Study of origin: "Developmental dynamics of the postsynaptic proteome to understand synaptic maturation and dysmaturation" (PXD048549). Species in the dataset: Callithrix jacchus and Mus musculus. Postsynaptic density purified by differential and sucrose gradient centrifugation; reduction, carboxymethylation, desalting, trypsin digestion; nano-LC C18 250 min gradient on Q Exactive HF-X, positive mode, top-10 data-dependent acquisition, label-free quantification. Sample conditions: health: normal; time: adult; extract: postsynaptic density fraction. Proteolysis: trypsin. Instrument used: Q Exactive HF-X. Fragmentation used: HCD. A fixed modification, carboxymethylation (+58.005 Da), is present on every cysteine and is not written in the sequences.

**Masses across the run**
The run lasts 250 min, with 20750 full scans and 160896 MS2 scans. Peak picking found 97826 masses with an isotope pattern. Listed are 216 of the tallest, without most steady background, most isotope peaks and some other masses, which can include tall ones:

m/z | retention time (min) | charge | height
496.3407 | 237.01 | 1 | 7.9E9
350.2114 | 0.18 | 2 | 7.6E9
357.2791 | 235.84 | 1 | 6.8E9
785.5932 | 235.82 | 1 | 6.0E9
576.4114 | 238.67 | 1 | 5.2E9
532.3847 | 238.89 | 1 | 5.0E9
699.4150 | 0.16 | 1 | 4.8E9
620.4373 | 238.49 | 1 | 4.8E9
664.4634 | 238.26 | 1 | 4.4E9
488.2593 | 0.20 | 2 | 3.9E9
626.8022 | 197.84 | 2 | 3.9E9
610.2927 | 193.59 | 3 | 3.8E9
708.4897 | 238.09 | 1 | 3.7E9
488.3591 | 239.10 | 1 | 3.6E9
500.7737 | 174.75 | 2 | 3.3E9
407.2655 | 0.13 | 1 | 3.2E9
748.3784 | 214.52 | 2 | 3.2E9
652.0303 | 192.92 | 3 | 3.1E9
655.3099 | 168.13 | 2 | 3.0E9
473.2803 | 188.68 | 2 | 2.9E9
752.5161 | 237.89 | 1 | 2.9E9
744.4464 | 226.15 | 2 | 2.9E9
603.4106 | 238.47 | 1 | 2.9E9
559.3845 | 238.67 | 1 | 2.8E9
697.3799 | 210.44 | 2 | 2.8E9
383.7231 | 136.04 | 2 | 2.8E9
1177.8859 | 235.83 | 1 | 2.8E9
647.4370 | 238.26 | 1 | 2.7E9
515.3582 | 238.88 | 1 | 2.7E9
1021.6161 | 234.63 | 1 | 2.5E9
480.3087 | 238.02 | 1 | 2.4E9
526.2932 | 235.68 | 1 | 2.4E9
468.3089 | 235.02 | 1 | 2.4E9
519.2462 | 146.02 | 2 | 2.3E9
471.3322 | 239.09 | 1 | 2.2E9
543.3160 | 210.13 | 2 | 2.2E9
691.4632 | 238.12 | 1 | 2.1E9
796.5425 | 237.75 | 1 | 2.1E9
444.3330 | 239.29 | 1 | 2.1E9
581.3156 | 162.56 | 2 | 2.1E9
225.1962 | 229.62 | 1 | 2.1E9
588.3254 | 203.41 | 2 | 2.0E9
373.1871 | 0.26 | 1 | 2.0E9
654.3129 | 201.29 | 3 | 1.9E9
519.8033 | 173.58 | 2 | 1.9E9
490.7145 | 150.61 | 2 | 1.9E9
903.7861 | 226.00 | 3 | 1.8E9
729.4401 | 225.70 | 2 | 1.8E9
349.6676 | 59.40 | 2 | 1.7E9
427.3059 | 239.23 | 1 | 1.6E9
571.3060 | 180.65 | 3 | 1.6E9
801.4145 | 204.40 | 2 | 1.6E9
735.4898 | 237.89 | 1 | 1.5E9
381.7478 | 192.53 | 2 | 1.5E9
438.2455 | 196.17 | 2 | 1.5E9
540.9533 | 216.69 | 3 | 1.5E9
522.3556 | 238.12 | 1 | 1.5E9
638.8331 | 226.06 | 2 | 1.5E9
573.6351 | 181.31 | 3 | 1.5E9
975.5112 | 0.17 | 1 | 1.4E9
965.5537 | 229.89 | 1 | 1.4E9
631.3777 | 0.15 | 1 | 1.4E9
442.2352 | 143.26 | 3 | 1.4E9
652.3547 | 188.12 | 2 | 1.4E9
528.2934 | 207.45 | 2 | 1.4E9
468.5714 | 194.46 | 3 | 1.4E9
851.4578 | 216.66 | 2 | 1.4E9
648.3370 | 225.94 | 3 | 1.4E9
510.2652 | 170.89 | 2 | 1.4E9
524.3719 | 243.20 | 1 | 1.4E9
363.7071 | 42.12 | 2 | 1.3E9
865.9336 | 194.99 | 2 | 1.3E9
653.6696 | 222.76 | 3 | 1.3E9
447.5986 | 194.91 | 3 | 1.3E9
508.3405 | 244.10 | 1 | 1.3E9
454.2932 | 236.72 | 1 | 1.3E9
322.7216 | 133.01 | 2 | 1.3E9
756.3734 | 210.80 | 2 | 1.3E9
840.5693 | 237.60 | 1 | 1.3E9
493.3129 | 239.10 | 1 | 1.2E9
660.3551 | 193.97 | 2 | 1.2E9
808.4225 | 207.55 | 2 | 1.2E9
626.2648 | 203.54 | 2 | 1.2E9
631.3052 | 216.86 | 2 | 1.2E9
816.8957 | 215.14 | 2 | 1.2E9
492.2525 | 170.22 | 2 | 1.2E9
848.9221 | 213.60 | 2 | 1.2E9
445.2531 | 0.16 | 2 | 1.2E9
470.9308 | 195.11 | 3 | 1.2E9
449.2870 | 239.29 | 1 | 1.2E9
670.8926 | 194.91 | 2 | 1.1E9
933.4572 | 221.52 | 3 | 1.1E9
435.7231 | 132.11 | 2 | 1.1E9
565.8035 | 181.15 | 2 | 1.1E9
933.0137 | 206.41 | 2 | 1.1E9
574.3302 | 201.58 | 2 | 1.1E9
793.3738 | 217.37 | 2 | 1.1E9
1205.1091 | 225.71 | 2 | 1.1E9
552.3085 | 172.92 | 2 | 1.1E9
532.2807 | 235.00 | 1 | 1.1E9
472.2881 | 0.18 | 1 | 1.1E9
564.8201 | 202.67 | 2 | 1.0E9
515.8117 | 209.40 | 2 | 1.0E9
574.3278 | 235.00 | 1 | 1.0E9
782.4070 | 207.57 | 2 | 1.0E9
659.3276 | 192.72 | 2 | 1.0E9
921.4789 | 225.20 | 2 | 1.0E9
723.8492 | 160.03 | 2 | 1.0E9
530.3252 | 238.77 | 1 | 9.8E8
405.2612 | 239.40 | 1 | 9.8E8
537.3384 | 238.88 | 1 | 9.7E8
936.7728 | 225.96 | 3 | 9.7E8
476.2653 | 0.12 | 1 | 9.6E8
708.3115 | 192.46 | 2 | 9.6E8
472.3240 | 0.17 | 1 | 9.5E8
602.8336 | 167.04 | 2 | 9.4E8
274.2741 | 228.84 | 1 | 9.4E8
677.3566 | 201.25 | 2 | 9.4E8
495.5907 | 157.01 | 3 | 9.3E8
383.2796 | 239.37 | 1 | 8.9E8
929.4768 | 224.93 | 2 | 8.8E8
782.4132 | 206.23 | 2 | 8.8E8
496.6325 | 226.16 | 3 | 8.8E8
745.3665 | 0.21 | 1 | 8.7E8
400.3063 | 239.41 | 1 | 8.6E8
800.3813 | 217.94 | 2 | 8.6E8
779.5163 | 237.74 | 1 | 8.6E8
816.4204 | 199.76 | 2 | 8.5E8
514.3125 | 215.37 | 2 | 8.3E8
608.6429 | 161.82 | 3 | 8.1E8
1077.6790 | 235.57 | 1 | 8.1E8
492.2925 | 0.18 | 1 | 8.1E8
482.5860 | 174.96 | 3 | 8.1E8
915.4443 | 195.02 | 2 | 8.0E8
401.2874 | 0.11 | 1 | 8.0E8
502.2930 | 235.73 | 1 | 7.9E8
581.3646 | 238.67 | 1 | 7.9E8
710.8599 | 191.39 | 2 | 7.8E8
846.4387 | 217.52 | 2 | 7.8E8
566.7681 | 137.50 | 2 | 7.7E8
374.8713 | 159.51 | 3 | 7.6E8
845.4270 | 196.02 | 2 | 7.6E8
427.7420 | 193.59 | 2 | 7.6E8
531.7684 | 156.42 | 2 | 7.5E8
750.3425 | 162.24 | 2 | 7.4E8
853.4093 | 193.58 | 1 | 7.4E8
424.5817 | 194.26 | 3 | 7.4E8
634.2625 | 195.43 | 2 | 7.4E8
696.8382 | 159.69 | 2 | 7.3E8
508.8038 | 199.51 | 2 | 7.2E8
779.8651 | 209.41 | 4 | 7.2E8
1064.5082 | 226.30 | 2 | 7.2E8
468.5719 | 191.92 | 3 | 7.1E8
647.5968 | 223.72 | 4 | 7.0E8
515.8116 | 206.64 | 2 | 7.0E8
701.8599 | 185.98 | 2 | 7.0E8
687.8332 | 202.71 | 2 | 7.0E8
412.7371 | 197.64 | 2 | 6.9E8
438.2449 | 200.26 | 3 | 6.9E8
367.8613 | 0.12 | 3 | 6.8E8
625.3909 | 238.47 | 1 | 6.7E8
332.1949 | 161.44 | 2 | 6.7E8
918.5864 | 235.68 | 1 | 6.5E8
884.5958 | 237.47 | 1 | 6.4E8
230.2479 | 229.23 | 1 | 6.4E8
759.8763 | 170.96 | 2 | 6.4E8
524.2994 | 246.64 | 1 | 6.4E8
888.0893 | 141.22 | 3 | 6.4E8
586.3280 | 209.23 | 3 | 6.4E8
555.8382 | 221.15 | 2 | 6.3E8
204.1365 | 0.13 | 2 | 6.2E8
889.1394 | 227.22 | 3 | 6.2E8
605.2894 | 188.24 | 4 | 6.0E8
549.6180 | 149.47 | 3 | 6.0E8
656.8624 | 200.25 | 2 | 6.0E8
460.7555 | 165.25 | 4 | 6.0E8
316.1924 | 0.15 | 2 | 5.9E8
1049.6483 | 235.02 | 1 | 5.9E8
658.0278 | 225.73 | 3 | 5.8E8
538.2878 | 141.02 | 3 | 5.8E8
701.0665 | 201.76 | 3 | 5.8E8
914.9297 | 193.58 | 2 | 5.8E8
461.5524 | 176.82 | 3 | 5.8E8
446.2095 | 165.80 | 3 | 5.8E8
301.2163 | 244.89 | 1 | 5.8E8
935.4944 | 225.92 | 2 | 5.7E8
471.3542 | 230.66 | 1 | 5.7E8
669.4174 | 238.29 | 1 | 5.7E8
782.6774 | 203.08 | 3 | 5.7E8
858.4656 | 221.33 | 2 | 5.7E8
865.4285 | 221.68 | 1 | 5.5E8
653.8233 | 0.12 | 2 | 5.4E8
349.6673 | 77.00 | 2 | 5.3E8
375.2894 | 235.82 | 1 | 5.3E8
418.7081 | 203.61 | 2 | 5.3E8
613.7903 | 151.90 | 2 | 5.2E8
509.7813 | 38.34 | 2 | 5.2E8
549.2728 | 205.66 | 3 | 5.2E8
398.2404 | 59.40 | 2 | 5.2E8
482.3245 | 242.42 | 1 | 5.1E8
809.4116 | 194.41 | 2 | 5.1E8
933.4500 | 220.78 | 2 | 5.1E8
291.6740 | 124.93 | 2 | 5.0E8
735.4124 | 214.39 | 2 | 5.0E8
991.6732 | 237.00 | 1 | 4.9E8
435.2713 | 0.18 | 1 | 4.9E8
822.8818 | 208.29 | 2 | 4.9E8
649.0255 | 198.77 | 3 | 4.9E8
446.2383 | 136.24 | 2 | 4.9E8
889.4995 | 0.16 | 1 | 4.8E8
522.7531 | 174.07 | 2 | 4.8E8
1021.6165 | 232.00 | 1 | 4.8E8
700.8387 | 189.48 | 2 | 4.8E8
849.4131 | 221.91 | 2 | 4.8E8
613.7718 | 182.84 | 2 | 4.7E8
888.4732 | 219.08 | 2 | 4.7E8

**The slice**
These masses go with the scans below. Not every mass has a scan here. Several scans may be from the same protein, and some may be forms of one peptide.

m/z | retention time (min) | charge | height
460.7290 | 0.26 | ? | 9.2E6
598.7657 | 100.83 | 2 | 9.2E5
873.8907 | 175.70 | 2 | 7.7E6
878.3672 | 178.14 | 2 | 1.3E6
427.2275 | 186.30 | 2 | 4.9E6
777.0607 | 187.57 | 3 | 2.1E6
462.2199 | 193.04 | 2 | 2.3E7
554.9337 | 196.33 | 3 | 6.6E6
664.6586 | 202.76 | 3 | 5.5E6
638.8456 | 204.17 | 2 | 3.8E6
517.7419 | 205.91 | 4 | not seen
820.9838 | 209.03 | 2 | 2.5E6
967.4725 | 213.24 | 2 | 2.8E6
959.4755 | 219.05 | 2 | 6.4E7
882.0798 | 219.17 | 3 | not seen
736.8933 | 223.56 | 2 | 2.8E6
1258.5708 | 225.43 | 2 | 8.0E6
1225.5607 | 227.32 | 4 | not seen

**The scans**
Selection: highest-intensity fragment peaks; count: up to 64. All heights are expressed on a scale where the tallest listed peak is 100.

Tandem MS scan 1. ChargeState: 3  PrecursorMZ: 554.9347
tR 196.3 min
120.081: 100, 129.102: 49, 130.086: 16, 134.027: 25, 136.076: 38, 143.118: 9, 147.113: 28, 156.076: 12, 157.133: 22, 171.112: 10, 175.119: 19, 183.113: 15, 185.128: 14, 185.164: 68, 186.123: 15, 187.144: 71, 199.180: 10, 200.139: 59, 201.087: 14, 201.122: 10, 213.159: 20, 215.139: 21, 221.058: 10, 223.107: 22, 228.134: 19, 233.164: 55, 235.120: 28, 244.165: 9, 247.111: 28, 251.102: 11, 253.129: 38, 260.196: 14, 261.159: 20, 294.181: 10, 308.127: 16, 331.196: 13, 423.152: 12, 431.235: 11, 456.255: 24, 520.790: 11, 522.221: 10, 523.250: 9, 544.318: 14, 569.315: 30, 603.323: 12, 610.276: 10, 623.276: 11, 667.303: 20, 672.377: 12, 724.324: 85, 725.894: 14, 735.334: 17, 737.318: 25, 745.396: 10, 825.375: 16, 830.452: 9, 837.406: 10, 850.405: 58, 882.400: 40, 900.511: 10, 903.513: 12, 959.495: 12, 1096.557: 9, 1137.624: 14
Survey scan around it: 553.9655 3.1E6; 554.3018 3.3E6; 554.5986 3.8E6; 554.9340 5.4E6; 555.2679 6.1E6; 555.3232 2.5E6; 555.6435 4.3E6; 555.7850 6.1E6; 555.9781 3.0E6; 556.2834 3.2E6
Interpretation: SKLTFSCLGGSDNFK selected as M+1
Estimated confidence: very high, 98%
Labelled peaks: 147.113 (y1), 294.181 (y2), 523.250 (y4), 610.276 (y5), 667.303 (y6), 724.324 (y7), 837.406 (y8), 825.375 (b7), 129.102 (y1-H2O), 130.086 (y1-NH3), 228.134 (LGG internal), 120.081 (imm F)

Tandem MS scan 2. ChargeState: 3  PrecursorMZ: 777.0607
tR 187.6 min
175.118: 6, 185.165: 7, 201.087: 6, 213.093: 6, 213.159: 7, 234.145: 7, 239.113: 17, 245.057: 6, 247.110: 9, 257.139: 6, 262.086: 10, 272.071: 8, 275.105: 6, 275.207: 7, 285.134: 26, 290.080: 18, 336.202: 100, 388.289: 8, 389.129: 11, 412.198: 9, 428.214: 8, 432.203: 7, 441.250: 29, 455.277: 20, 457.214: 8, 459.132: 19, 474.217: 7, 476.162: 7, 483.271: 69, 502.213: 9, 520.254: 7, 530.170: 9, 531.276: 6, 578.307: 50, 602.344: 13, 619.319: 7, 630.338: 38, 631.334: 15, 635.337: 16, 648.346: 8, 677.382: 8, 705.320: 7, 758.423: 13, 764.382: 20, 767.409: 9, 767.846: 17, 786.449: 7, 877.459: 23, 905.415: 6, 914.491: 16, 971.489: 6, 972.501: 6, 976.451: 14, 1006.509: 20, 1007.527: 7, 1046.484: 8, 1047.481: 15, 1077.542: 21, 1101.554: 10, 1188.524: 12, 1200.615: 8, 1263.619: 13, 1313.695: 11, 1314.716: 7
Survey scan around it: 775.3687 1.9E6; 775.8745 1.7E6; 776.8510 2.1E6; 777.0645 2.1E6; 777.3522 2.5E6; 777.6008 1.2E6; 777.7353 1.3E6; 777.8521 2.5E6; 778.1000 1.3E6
Interpretation: GRQDPTSYAPDVKPNDLQLSK
Estimated confidence: high, 90%
Labelled peaks: 234.145 (y2), 914.491 (y8), 677.382 (y12^2+), 457.214 (b4), 905.415 (b8), 976.451 (b9), 1188.524 (b11)
Likely co-fragmented peptide: QCWAELESTTQAK (2+, m/z 776.85): 290.080 (b2), 476.162 (b3), 635.337 (y6), 764.382 (y7), 877.459 (y8), 1006.509 (y9), 1077.542 (y10), 1263.619 (y11)

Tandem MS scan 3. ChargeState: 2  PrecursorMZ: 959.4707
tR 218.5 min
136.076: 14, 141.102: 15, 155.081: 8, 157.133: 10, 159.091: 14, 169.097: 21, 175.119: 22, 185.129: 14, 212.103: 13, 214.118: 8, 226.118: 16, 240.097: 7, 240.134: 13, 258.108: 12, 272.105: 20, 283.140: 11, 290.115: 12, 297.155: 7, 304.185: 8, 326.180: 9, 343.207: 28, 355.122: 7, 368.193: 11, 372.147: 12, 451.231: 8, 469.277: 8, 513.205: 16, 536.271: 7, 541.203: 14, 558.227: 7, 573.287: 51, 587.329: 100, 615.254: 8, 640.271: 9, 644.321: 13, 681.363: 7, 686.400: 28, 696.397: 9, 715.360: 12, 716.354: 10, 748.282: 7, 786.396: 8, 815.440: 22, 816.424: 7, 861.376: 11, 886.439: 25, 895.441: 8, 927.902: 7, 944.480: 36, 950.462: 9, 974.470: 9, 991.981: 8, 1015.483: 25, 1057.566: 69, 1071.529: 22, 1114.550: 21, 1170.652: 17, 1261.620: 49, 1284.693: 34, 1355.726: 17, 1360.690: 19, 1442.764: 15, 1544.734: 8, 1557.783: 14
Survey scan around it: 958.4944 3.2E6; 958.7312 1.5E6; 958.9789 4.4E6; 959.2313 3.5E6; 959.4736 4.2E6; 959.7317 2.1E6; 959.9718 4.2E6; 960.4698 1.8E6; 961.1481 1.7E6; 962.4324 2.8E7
Interpretation: ASMADSANILEEVPFPAR
Estimated confidence: very high, 99%
Labelled peaks: 175.119 (y1), 343.207 (y3), 587.329 (y5), 686.400 (y6), 815.440 (y7), 944.480 (y8), 1057.566 (y9), 1170.652 (y10), 1284.693 (y11), 1355.726 (y12), 1442.764 (y13), 1557.783 (y14), 290.115 (b3), 748.282 (b8), 861.376 (b9), 974.470 (b10), 326.180 (y3-NH3), 272.105 (b3-H2O), 950.462 (parent-H2O^2+), 141.102 (PA-CO internal), 169.097 (PA internal)

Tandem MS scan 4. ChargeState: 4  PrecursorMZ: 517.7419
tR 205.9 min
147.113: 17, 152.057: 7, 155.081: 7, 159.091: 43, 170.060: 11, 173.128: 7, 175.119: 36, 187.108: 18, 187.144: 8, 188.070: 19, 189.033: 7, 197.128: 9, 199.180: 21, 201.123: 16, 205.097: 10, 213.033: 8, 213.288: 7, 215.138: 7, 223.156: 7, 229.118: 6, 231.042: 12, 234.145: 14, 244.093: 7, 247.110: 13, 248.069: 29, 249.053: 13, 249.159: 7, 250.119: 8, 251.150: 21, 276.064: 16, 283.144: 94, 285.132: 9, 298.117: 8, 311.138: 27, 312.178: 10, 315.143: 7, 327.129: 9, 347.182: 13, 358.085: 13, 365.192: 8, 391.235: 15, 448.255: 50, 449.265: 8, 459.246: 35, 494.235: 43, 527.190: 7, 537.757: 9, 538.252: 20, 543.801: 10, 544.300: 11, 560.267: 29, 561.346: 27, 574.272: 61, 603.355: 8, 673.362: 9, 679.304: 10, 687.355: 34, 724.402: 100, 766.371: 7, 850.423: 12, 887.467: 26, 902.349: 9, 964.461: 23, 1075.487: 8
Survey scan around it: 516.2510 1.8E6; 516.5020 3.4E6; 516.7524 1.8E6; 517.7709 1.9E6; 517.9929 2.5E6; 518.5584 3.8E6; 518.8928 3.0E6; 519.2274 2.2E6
Interpretation: HLNEIDLFHCIDPNDSK
Estimated confidence: high, 90%
Labelled peaks: 147.113 (y1), 234.145 (y2), 560.267 (y5), 251.150 (b2), 365.192 (b3), 494.235 (b4), 347.182 (b3-H2O), 223.156 (a2)
Likely co-fragmented peptide: NCWQNYLDFHR (3+, m/z 518.56): 175.119 (y1), 276.064 (b2), 312.178 (y2), 459.246 (y3), 574.272 (y4), 687.355 (y5), 850.423 (y6), 964.461 (y7)

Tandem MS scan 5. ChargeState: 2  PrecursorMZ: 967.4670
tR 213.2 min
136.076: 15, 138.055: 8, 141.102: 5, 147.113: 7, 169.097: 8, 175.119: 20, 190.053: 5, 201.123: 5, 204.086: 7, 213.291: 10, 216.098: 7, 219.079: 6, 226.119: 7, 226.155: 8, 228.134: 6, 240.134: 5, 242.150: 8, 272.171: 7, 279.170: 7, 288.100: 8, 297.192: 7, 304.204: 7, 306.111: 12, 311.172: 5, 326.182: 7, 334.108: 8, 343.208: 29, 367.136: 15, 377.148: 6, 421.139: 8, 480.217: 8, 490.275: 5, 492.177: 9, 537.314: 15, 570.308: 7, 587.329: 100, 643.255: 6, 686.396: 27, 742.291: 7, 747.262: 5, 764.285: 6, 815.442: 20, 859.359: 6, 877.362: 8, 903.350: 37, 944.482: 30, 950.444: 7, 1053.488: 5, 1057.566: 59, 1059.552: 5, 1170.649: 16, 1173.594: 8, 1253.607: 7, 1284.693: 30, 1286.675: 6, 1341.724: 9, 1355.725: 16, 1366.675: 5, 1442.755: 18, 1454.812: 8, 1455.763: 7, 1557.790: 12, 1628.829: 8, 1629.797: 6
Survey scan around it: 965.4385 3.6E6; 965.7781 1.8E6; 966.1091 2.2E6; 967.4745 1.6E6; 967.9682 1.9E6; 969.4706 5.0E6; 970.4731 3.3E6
Against scan 3, this peptide measures about 15.99 Da heavier. Shared peaks include that scan's y7, y8, y9, y10, y11, y12, y13 and y14. Shifted by that mass: that scan's b3 to 306.111, b8 to 764.285, b9 to 877.362.
Interpretation: ASM(+15.99)ADSANILEEVPFPAR
Estimated confidence: very high, 99%
Labelled peaks: 175.119 (y1), 343.208 (y3), 490.275 (y4), 587.329 (y5), 686.396 (y6), 815.442 (y7), 944.482 (y8), 1057.566 (y9), 1170.649 (y10), 1284.693 (y11), 1355.725 (y12), 1442.755 (y13), 1557.790 (y14), 1628.829 (y15), 306.111 (b3), 377.148 (b4), 492.177 (b5), 764.285 (b8), 877.362 (b9), 326.182 (y3-NH3), 288.100 (b3-H2O), 747.262 (b8-NH3), 859.359 (b9-H2O), 141.102 (PA-CO internal), 169.097 (PA internal), 219.079 (M(+15.99)A internal), 228.134 (NI internal), 334.108 (M(+15.99)AD internal), 421.139 (SM(+15.99)AD internal)

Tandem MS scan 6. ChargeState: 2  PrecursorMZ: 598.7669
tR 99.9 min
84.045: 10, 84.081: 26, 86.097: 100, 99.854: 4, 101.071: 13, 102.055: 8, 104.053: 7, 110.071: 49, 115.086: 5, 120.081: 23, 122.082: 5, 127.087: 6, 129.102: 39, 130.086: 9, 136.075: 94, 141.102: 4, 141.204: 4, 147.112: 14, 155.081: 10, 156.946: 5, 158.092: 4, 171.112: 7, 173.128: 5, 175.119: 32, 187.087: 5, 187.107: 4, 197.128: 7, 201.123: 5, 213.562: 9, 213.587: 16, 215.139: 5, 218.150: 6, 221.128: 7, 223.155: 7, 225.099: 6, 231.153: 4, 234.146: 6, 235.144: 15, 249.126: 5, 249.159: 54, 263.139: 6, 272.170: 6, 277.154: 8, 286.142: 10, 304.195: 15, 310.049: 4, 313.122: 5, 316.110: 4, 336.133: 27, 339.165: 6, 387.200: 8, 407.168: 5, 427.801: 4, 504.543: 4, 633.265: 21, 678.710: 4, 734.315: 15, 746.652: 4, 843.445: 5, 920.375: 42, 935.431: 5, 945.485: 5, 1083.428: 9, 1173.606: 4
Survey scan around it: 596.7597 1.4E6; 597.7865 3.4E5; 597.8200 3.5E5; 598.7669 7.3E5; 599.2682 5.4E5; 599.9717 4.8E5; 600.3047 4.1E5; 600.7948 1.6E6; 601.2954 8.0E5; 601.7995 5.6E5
Interpretation: IYGETPEACR
Estimated confidence: very high, 99%
Labelled peaks: 175.119 (y1), 336.133 (y2), 407.168 (y3), 633.265 (y5), 734.315 (y6), 920.375 (y8), 1083.428 (y9), 277.154 (b2), 158.092 (y1-NH3), 249.159 (a2), 84.045 (imm E-H2O), 86.097 (imm L/I), 102.055 (imm E), 136.075 (imm Y)

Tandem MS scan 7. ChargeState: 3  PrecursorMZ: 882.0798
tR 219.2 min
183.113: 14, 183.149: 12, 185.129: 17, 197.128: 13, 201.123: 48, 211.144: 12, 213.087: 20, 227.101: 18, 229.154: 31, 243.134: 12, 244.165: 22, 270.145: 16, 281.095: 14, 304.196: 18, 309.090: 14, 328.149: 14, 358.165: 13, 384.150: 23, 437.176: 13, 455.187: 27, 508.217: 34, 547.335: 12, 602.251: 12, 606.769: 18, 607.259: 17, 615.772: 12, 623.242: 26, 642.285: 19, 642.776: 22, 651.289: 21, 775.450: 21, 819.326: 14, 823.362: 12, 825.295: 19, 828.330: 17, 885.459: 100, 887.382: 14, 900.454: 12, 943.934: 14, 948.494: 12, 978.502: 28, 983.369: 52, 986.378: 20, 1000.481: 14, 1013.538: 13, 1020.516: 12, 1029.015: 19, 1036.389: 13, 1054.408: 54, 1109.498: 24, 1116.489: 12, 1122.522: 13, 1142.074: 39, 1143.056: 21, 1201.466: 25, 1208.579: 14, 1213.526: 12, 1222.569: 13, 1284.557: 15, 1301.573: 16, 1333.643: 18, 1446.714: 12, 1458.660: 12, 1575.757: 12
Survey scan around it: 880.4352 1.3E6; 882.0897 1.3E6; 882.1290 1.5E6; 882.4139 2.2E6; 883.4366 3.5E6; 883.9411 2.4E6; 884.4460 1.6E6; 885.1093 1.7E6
Interpretation: VTSLDELLEGESYVCASNEPFRK
Estimated confidence: high, 90%
Labelled peaks: 547.335 (y4), 948.494 (y8), 1109.498 (y9), 1208.579 (y10), 1458.660 (y12), 887.382 (y15^2+), 943.934 (y16^2+), 1000.481 (y17^2+), 1122.522 (y19^2+), 1222.569 (y21^2+), 201.123 (b2), 183.113 (b2-H2O), 270.145 (b3-H2O)

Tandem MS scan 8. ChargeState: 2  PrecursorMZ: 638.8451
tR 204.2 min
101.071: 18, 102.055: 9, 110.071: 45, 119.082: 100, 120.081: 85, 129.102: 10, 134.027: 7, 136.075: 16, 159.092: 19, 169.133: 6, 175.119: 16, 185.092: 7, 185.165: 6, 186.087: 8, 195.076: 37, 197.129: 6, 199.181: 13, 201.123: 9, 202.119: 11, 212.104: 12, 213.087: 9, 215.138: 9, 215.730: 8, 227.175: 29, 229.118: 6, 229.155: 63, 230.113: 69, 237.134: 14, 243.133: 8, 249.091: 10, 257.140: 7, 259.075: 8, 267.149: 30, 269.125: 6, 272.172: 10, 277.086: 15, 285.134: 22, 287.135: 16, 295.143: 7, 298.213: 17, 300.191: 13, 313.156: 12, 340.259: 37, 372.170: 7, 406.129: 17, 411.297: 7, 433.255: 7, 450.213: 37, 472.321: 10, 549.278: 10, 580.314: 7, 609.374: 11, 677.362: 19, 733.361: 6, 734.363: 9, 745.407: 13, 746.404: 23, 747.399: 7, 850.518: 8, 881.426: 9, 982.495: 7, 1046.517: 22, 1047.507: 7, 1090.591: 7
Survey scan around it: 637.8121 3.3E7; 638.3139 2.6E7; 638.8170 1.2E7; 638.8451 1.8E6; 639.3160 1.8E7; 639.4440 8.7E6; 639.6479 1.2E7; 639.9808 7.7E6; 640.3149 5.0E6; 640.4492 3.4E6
Interpretation: WGQTLQFQLR
Estimated confidence: high, 90%
Labelled peaks: 175.119 (y1), 1090.591 (y9), 372.170 (b3), 101.071 (imm Q), 120.081 (imm F), 159.092 (imm W)

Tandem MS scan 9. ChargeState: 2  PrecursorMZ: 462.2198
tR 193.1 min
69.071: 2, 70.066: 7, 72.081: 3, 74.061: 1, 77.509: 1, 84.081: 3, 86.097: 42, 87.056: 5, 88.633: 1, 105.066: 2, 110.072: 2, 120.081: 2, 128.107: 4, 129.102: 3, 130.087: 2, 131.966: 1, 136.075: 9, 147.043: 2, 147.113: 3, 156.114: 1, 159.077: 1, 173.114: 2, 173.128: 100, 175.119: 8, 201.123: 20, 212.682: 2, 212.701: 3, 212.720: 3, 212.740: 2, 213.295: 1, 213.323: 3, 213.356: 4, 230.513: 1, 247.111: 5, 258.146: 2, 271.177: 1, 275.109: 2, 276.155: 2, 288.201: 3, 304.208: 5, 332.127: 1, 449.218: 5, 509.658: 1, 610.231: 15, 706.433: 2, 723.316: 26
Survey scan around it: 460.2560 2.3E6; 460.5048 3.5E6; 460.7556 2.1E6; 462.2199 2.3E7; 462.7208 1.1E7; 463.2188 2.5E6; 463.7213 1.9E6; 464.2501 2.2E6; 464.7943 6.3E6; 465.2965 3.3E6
Interpretation: SILCCLR
Estimated confidence: high, 95%
Labelled peaks: 175.119 (y1), 288.201 (y2), 449.218 (y3), 610.231 (y4), 723.316 (y5), 201.123 (b2), 271.177 (y2-NH3), 173.128 (a2), 86.097 (imm L/I)

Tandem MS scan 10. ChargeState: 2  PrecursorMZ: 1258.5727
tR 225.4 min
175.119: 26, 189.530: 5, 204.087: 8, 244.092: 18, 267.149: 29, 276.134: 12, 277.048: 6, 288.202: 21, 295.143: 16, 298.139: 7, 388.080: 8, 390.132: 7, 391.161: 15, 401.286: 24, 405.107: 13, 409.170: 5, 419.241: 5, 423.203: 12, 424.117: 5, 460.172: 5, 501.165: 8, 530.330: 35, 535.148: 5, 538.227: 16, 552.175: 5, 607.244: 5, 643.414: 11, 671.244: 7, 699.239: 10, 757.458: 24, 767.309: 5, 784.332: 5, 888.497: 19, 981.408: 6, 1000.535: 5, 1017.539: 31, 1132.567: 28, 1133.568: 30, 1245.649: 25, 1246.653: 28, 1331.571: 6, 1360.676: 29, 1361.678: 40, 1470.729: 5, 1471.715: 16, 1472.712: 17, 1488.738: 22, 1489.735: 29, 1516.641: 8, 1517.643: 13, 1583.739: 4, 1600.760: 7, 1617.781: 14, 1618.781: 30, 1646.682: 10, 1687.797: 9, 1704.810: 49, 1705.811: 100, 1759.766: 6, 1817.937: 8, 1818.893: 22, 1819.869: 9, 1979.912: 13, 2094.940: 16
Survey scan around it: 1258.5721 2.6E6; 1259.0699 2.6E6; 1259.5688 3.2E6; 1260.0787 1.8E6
Interpretation: VTSLDELLEGESYVCASNEPFR
Estimated confidence: low, 60%
Labelled peaks: 175.119 (y1), 419.241 (y3), 981.408 (y8), 1516.641 (y13), 1000.535 (b9), 1517.643 (y13 iso1)

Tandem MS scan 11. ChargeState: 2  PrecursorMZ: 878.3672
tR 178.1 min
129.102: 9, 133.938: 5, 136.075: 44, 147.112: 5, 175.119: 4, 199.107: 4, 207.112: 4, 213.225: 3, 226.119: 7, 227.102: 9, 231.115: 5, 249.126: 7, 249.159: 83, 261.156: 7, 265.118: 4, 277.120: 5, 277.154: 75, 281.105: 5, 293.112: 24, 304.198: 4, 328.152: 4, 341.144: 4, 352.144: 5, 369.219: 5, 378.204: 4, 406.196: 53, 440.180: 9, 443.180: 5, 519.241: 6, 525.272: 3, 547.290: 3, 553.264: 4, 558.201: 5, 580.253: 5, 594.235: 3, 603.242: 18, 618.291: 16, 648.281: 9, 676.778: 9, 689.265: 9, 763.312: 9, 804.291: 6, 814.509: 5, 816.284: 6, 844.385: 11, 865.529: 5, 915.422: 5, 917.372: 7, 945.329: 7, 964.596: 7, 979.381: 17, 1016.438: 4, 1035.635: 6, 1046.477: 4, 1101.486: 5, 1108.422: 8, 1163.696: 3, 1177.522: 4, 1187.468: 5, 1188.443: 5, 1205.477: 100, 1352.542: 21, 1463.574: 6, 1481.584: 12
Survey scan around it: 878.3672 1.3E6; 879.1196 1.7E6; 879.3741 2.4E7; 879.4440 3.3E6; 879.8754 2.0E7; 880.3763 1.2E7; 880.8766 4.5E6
Interpretation: YAQDDFVLDHSECR
Estimated confidence: high, 90%
Labelled peaks: 175.119 (y1), 689.265 (y5), 804.291 (y6), 917.372 (y7), 1016.438 (y8), 207.112 (a2), 136.075 (imm Y)

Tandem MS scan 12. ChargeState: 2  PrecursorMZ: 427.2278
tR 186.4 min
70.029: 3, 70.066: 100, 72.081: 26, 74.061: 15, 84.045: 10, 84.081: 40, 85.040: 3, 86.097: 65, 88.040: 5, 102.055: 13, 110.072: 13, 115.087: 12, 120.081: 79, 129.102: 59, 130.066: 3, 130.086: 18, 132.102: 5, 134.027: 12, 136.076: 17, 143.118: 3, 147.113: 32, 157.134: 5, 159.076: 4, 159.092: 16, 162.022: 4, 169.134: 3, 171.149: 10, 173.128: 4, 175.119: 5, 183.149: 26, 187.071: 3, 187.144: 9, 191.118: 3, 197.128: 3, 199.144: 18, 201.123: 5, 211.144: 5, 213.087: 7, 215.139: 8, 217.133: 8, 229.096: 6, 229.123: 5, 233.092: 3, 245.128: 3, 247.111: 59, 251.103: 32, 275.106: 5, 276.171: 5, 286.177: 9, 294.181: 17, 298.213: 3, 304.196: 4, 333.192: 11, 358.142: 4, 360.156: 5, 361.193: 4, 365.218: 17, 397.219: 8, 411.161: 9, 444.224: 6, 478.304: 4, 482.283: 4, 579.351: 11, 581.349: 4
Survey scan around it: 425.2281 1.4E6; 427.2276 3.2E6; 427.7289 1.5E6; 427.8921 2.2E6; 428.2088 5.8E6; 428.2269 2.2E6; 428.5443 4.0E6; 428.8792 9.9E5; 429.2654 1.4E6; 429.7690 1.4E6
Interpretation: CLTIAFK
Estimated confidence: very high, 99%
Labelled peaks: 147.113 (y1), 294.181 (y2), 365.218 (y3), 478.304 (y4), 579.351 (y5), 275.106 (b2), 129.102 (y1-H2O), 130.086 (y1-NH3), 276.171 (y2-H2O), 358.142 (b3-H2O), 134.027 (a1), 247.111 (a2), 286.177 (TIA internal), 74.061 (imm T), 84.081 (imm K-NH3), 86.097 (imm L/I), 120.081 (imm F)

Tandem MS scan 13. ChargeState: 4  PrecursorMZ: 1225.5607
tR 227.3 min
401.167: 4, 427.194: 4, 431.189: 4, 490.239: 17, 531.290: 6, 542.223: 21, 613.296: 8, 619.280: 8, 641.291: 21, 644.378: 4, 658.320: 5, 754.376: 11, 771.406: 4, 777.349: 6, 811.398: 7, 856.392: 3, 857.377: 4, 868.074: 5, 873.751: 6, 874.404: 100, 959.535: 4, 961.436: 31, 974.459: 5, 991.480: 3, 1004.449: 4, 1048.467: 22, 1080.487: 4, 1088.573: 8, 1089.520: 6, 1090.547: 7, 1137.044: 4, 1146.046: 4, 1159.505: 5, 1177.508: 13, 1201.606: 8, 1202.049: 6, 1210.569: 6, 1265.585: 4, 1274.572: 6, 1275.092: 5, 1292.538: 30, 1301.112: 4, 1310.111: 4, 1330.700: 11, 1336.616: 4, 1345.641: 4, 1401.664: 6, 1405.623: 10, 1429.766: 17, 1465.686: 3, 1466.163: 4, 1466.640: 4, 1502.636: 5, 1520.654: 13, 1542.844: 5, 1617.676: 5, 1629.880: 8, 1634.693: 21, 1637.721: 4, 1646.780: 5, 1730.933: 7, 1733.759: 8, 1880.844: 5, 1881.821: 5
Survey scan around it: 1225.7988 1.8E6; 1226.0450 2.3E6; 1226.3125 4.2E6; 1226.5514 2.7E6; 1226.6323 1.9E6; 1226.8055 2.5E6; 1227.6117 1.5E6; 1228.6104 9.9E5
Interpretation: no peptide assigned

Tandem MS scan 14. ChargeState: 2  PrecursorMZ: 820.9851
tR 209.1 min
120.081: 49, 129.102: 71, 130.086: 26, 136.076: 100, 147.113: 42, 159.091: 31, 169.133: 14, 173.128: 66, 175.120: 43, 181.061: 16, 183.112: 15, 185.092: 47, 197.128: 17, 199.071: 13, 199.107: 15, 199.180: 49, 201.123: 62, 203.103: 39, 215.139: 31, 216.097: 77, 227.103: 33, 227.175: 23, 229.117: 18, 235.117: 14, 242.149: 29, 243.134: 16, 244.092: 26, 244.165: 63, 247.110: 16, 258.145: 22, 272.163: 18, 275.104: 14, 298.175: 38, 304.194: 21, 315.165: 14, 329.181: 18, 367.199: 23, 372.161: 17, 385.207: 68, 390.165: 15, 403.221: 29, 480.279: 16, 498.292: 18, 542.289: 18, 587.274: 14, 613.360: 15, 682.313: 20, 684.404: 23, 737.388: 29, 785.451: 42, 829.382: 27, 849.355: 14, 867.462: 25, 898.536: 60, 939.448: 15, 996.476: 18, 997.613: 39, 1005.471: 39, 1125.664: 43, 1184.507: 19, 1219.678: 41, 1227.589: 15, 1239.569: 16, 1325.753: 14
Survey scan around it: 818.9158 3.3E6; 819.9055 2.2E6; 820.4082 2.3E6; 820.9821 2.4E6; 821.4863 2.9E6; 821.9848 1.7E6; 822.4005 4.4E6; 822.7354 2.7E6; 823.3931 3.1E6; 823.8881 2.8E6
Interpretation: TTLSIQVLTAQQLPK
Estimated confidence: very high, 99%
Labelled peaks: 147.113 (y1), 244.165 (y2), 684.404 (y6), 785.451 (y7), 898.536 (y8), 997.613 (y9), 1125.664 (y10), 203.103 (b2), 403.221 (b4), 129.102 (y1-H2O), 130.086 (y1-NH3), 185.092 (b2-H2O), 298.175 (b3-H2O), 385.207 (b4-H2O), 498.292 (b5-H2O), 329.181 (SIQ internal)

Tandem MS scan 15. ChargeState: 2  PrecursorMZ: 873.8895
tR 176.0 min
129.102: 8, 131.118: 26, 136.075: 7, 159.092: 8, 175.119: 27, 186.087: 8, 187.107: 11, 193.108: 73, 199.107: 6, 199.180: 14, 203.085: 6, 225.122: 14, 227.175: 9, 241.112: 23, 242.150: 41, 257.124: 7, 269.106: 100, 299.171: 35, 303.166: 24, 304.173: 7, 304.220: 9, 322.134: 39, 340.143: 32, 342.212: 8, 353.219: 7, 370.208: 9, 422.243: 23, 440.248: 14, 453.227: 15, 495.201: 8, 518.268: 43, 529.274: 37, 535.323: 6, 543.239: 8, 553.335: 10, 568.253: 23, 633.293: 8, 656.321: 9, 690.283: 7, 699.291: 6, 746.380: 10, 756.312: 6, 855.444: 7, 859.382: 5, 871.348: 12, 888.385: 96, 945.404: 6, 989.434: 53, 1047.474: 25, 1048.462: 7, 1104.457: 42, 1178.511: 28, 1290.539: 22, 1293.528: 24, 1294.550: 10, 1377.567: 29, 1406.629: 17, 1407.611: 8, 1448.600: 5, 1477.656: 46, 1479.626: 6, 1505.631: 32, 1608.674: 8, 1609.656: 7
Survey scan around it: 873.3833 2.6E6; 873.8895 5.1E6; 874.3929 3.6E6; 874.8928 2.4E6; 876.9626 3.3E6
Interpretation: LQGASWDTPTCPQER
Estimated confidence: very high, 99%
Labelled peaks: 175.119 (y1), 529.274 (y4), 690.283 (y5), 888.385 (y7), 989.434 (y8), 1104.457 (y9), 1290.539 (y10), 1377.567 (y11), 1448.600 (y12), 1505.631 (y13), 242.150 (b2), 299.171 (b3), 370.208 (b4), 225.122 (b2-NH3), 342.212 (a4), 257.124 (QGA internal), 159.092 (imm W)

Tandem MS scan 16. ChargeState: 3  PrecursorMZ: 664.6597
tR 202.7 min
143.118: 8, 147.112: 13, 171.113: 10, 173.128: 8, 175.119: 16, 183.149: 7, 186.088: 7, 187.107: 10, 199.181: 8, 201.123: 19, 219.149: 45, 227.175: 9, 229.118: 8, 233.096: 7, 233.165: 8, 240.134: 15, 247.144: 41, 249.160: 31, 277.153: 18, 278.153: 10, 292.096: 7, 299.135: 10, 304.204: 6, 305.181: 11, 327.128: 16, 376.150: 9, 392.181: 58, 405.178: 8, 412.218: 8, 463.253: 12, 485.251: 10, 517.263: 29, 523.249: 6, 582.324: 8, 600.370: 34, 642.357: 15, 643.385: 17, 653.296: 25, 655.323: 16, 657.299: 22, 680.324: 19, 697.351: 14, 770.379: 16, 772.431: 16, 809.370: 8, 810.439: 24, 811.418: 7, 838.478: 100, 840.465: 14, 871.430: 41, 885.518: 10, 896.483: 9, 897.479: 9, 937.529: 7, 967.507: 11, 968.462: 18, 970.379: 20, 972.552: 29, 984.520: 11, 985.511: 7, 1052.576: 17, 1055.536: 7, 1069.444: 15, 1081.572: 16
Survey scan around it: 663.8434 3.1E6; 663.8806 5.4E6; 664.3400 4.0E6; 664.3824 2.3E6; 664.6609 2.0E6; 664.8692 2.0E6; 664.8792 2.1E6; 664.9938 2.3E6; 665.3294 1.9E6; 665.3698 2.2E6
Interpretation: DIKPENLLVCEYPDGTK
Estimated confidence: very high, 99%
Labelled peaks: 147.112 (y1), 305.181 (y3), 517.263 (y5), 680.324 (y6), 809.370 (y7), 970.379 (y8), 1069.444 (y9), 229.118 (b2), 697.351 (b6), 810.439 (b7), 201.123 (a2)
Likely co-fragmented peptide: QGSAITLGDFYR (2+, m/z 664.34): 175.119 (y1), 186.088 (b2), 485.251 (y3), 657.299 (y5), 770.379 (y6), 871.430 (y7), 984.520 (y8)

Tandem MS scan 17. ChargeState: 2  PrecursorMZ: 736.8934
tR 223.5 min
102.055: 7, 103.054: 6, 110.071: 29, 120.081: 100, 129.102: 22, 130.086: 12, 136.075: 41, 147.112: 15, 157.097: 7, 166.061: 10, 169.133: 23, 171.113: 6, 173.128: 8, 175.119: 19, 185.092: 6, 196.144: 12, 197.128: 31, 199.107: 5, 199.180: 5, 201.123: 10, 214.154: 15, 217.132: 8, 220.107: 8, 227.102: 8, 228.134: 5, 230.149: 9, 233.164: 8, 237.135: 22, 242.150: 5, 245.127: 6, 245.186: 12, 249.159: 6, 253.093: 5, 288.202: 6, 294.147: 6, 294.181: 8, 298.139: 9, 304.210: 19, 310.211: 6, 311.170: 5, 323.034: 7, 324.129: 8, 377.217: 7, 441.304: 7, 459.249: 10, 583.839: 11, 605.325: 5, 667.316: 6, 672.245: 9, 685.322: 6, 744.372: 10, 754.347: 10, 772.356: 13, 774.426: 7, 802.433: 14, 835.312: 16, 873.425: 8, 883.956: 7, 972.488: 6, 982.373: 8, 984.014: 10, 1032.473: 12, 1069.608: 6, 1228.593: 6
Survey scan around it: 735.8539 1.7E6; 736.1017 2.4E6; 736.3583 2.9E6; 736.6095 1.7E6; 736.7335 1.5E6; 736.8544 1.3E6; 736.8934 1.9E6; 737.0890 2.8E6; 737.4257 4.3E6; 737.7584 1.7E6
Interpretation: DHAFTLSPYPVIL
Estimated confidence: high, 85%
Labelled peaks: 245.186 (y2), 441.304 (y4), 253.093 (b2), 324.129 (b3), 685.322 (b6), 772.356 (b7), 1032.473 (b9), 1228.593 (b11), 667.316 (b6-H2O), 754.347 (b7-H2O), 310.211 (PVI internal), 110.071 (imm H), 120.081 (imm F), 136.075 (imm Y)

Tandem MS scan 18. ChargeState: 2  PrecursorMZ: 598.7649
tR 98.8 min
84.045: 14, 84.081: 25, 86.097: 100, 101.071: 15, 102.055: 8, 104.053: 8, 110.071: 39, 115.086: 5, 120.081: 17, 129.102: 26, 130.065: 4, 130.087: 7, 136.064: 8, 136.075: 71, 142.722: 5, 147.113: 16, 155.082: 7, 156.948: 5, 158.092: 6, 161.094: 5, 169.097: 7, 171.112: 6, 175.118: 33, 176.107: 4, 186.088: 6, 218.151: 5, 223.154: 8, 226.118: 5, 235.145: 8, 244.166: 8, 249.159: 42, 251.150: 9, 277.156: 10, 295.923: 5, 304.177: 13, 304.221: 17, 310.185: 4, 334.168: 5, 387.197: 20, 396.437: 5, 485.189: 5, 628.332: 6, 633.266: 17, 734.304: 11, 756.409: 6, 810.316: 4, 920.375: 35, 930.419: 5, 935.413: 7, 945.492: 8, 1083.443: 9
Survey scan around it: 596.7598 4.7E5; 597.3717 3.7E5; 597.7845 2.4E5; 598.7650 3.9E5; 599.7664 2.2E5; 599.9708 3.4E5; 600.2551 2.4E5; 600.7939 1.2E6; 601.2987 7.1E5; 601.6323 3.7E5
The same precursor as scan 6. The peaks in common include scan 6's b2, y1, y5, y6, y8 and y9.
Interpretation: IYGETPEACR
Estimated confidence: very high, 98%
Labelled peaks: 175.118 (y1), 633.266 (y5), 734.304 (y6), 920.375 (y8), 1083.443 (y9), 277.156 (b2), 158.092 (y1-NH3), 249.159 (a2), 84.045 (imm E-H2O), 86.097 (imm L/I), 102.055 (imm E), 136.075 (imm Y)

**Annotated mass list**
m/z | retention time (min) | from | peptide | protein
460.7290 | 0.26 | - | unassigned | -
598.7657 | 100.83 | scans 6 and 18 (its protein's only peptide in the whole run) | IYGETPEACR | FXR2 (rests on one peptide)
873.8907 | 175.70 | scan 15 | LQGASWDTPTCPQER | MLC1
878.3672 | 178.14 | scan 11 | YAQDDFVLDHSECR | Dclk2
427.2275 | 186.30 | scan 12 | CLTIAFK | PLCD3
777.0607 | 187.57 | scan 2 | GRQDPTSYAPDVKPNDLQLSK | MLC1
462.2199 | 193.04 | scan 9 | SILCCLR | Ptges3
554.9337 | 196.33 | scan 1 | SKLTFSCLGGSDNFK selected as M+1 | Ptges3
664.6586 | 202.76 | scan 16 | DIKPENLLVCEYPDGTK | Dclk2
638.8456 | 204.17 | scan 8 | WGQTLQFQLR | PLCD3
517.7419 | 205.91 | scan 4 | HLNEIDLFHCIDPNDSK | Ptges3
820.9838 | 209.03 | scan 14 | TTLSIQVLTAQQLPK | PLCD3
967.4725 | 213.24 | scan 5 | ASM(+15.99)ADSANILEEVPFPAR | MLC1
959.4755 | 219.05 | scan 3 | ASMADSANILEEVPFPAR | MLC1
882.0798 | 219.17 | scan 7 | VTSLDELLEGESYVCASNEPFRK | Dclk2
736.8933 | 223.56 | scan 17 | DHAFTLSPYPVIL | PLCD3
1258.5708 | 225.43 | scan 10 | VTSLDELLEGESYVCASNEPFR (uncertain) | Dclk2, if the peptide is right
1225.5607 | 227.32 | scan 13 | unassigned | -

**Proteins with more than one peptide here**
- Scans 1, 4 and 9: 3 peptides of Prostaglandin E synthase 3 (Ptges3, Q9R0Q7, Mus musculus). These scans cover residues 34-65 and 72-78 of its 160 residues.
- Scans 2, 3, 5 and 15: 3 peptides of Membrane protein MLC1 (MLC1, U3EWQ0). These scans cover residues 21-41, 176-193 and 335-349 of its 378 residues.
- Scans 7, 11 and 16: 3 peptides of Serine/threonine-protein kinase DCLK2 (Dclk2, Q6PGN3, Mus musculus). These scans cover residues 132-154, 275-288 and 514-530 of its 756 residues. Scan 10 may belong here too.
- Scans 8, 12, 14 and 17: 4 peptides of Phosphoinositide phospholipase C (PLCD3, U3DD26). These scans cover residues 138-144, 416-428, 662-676 and 718-727 of its 791 residues.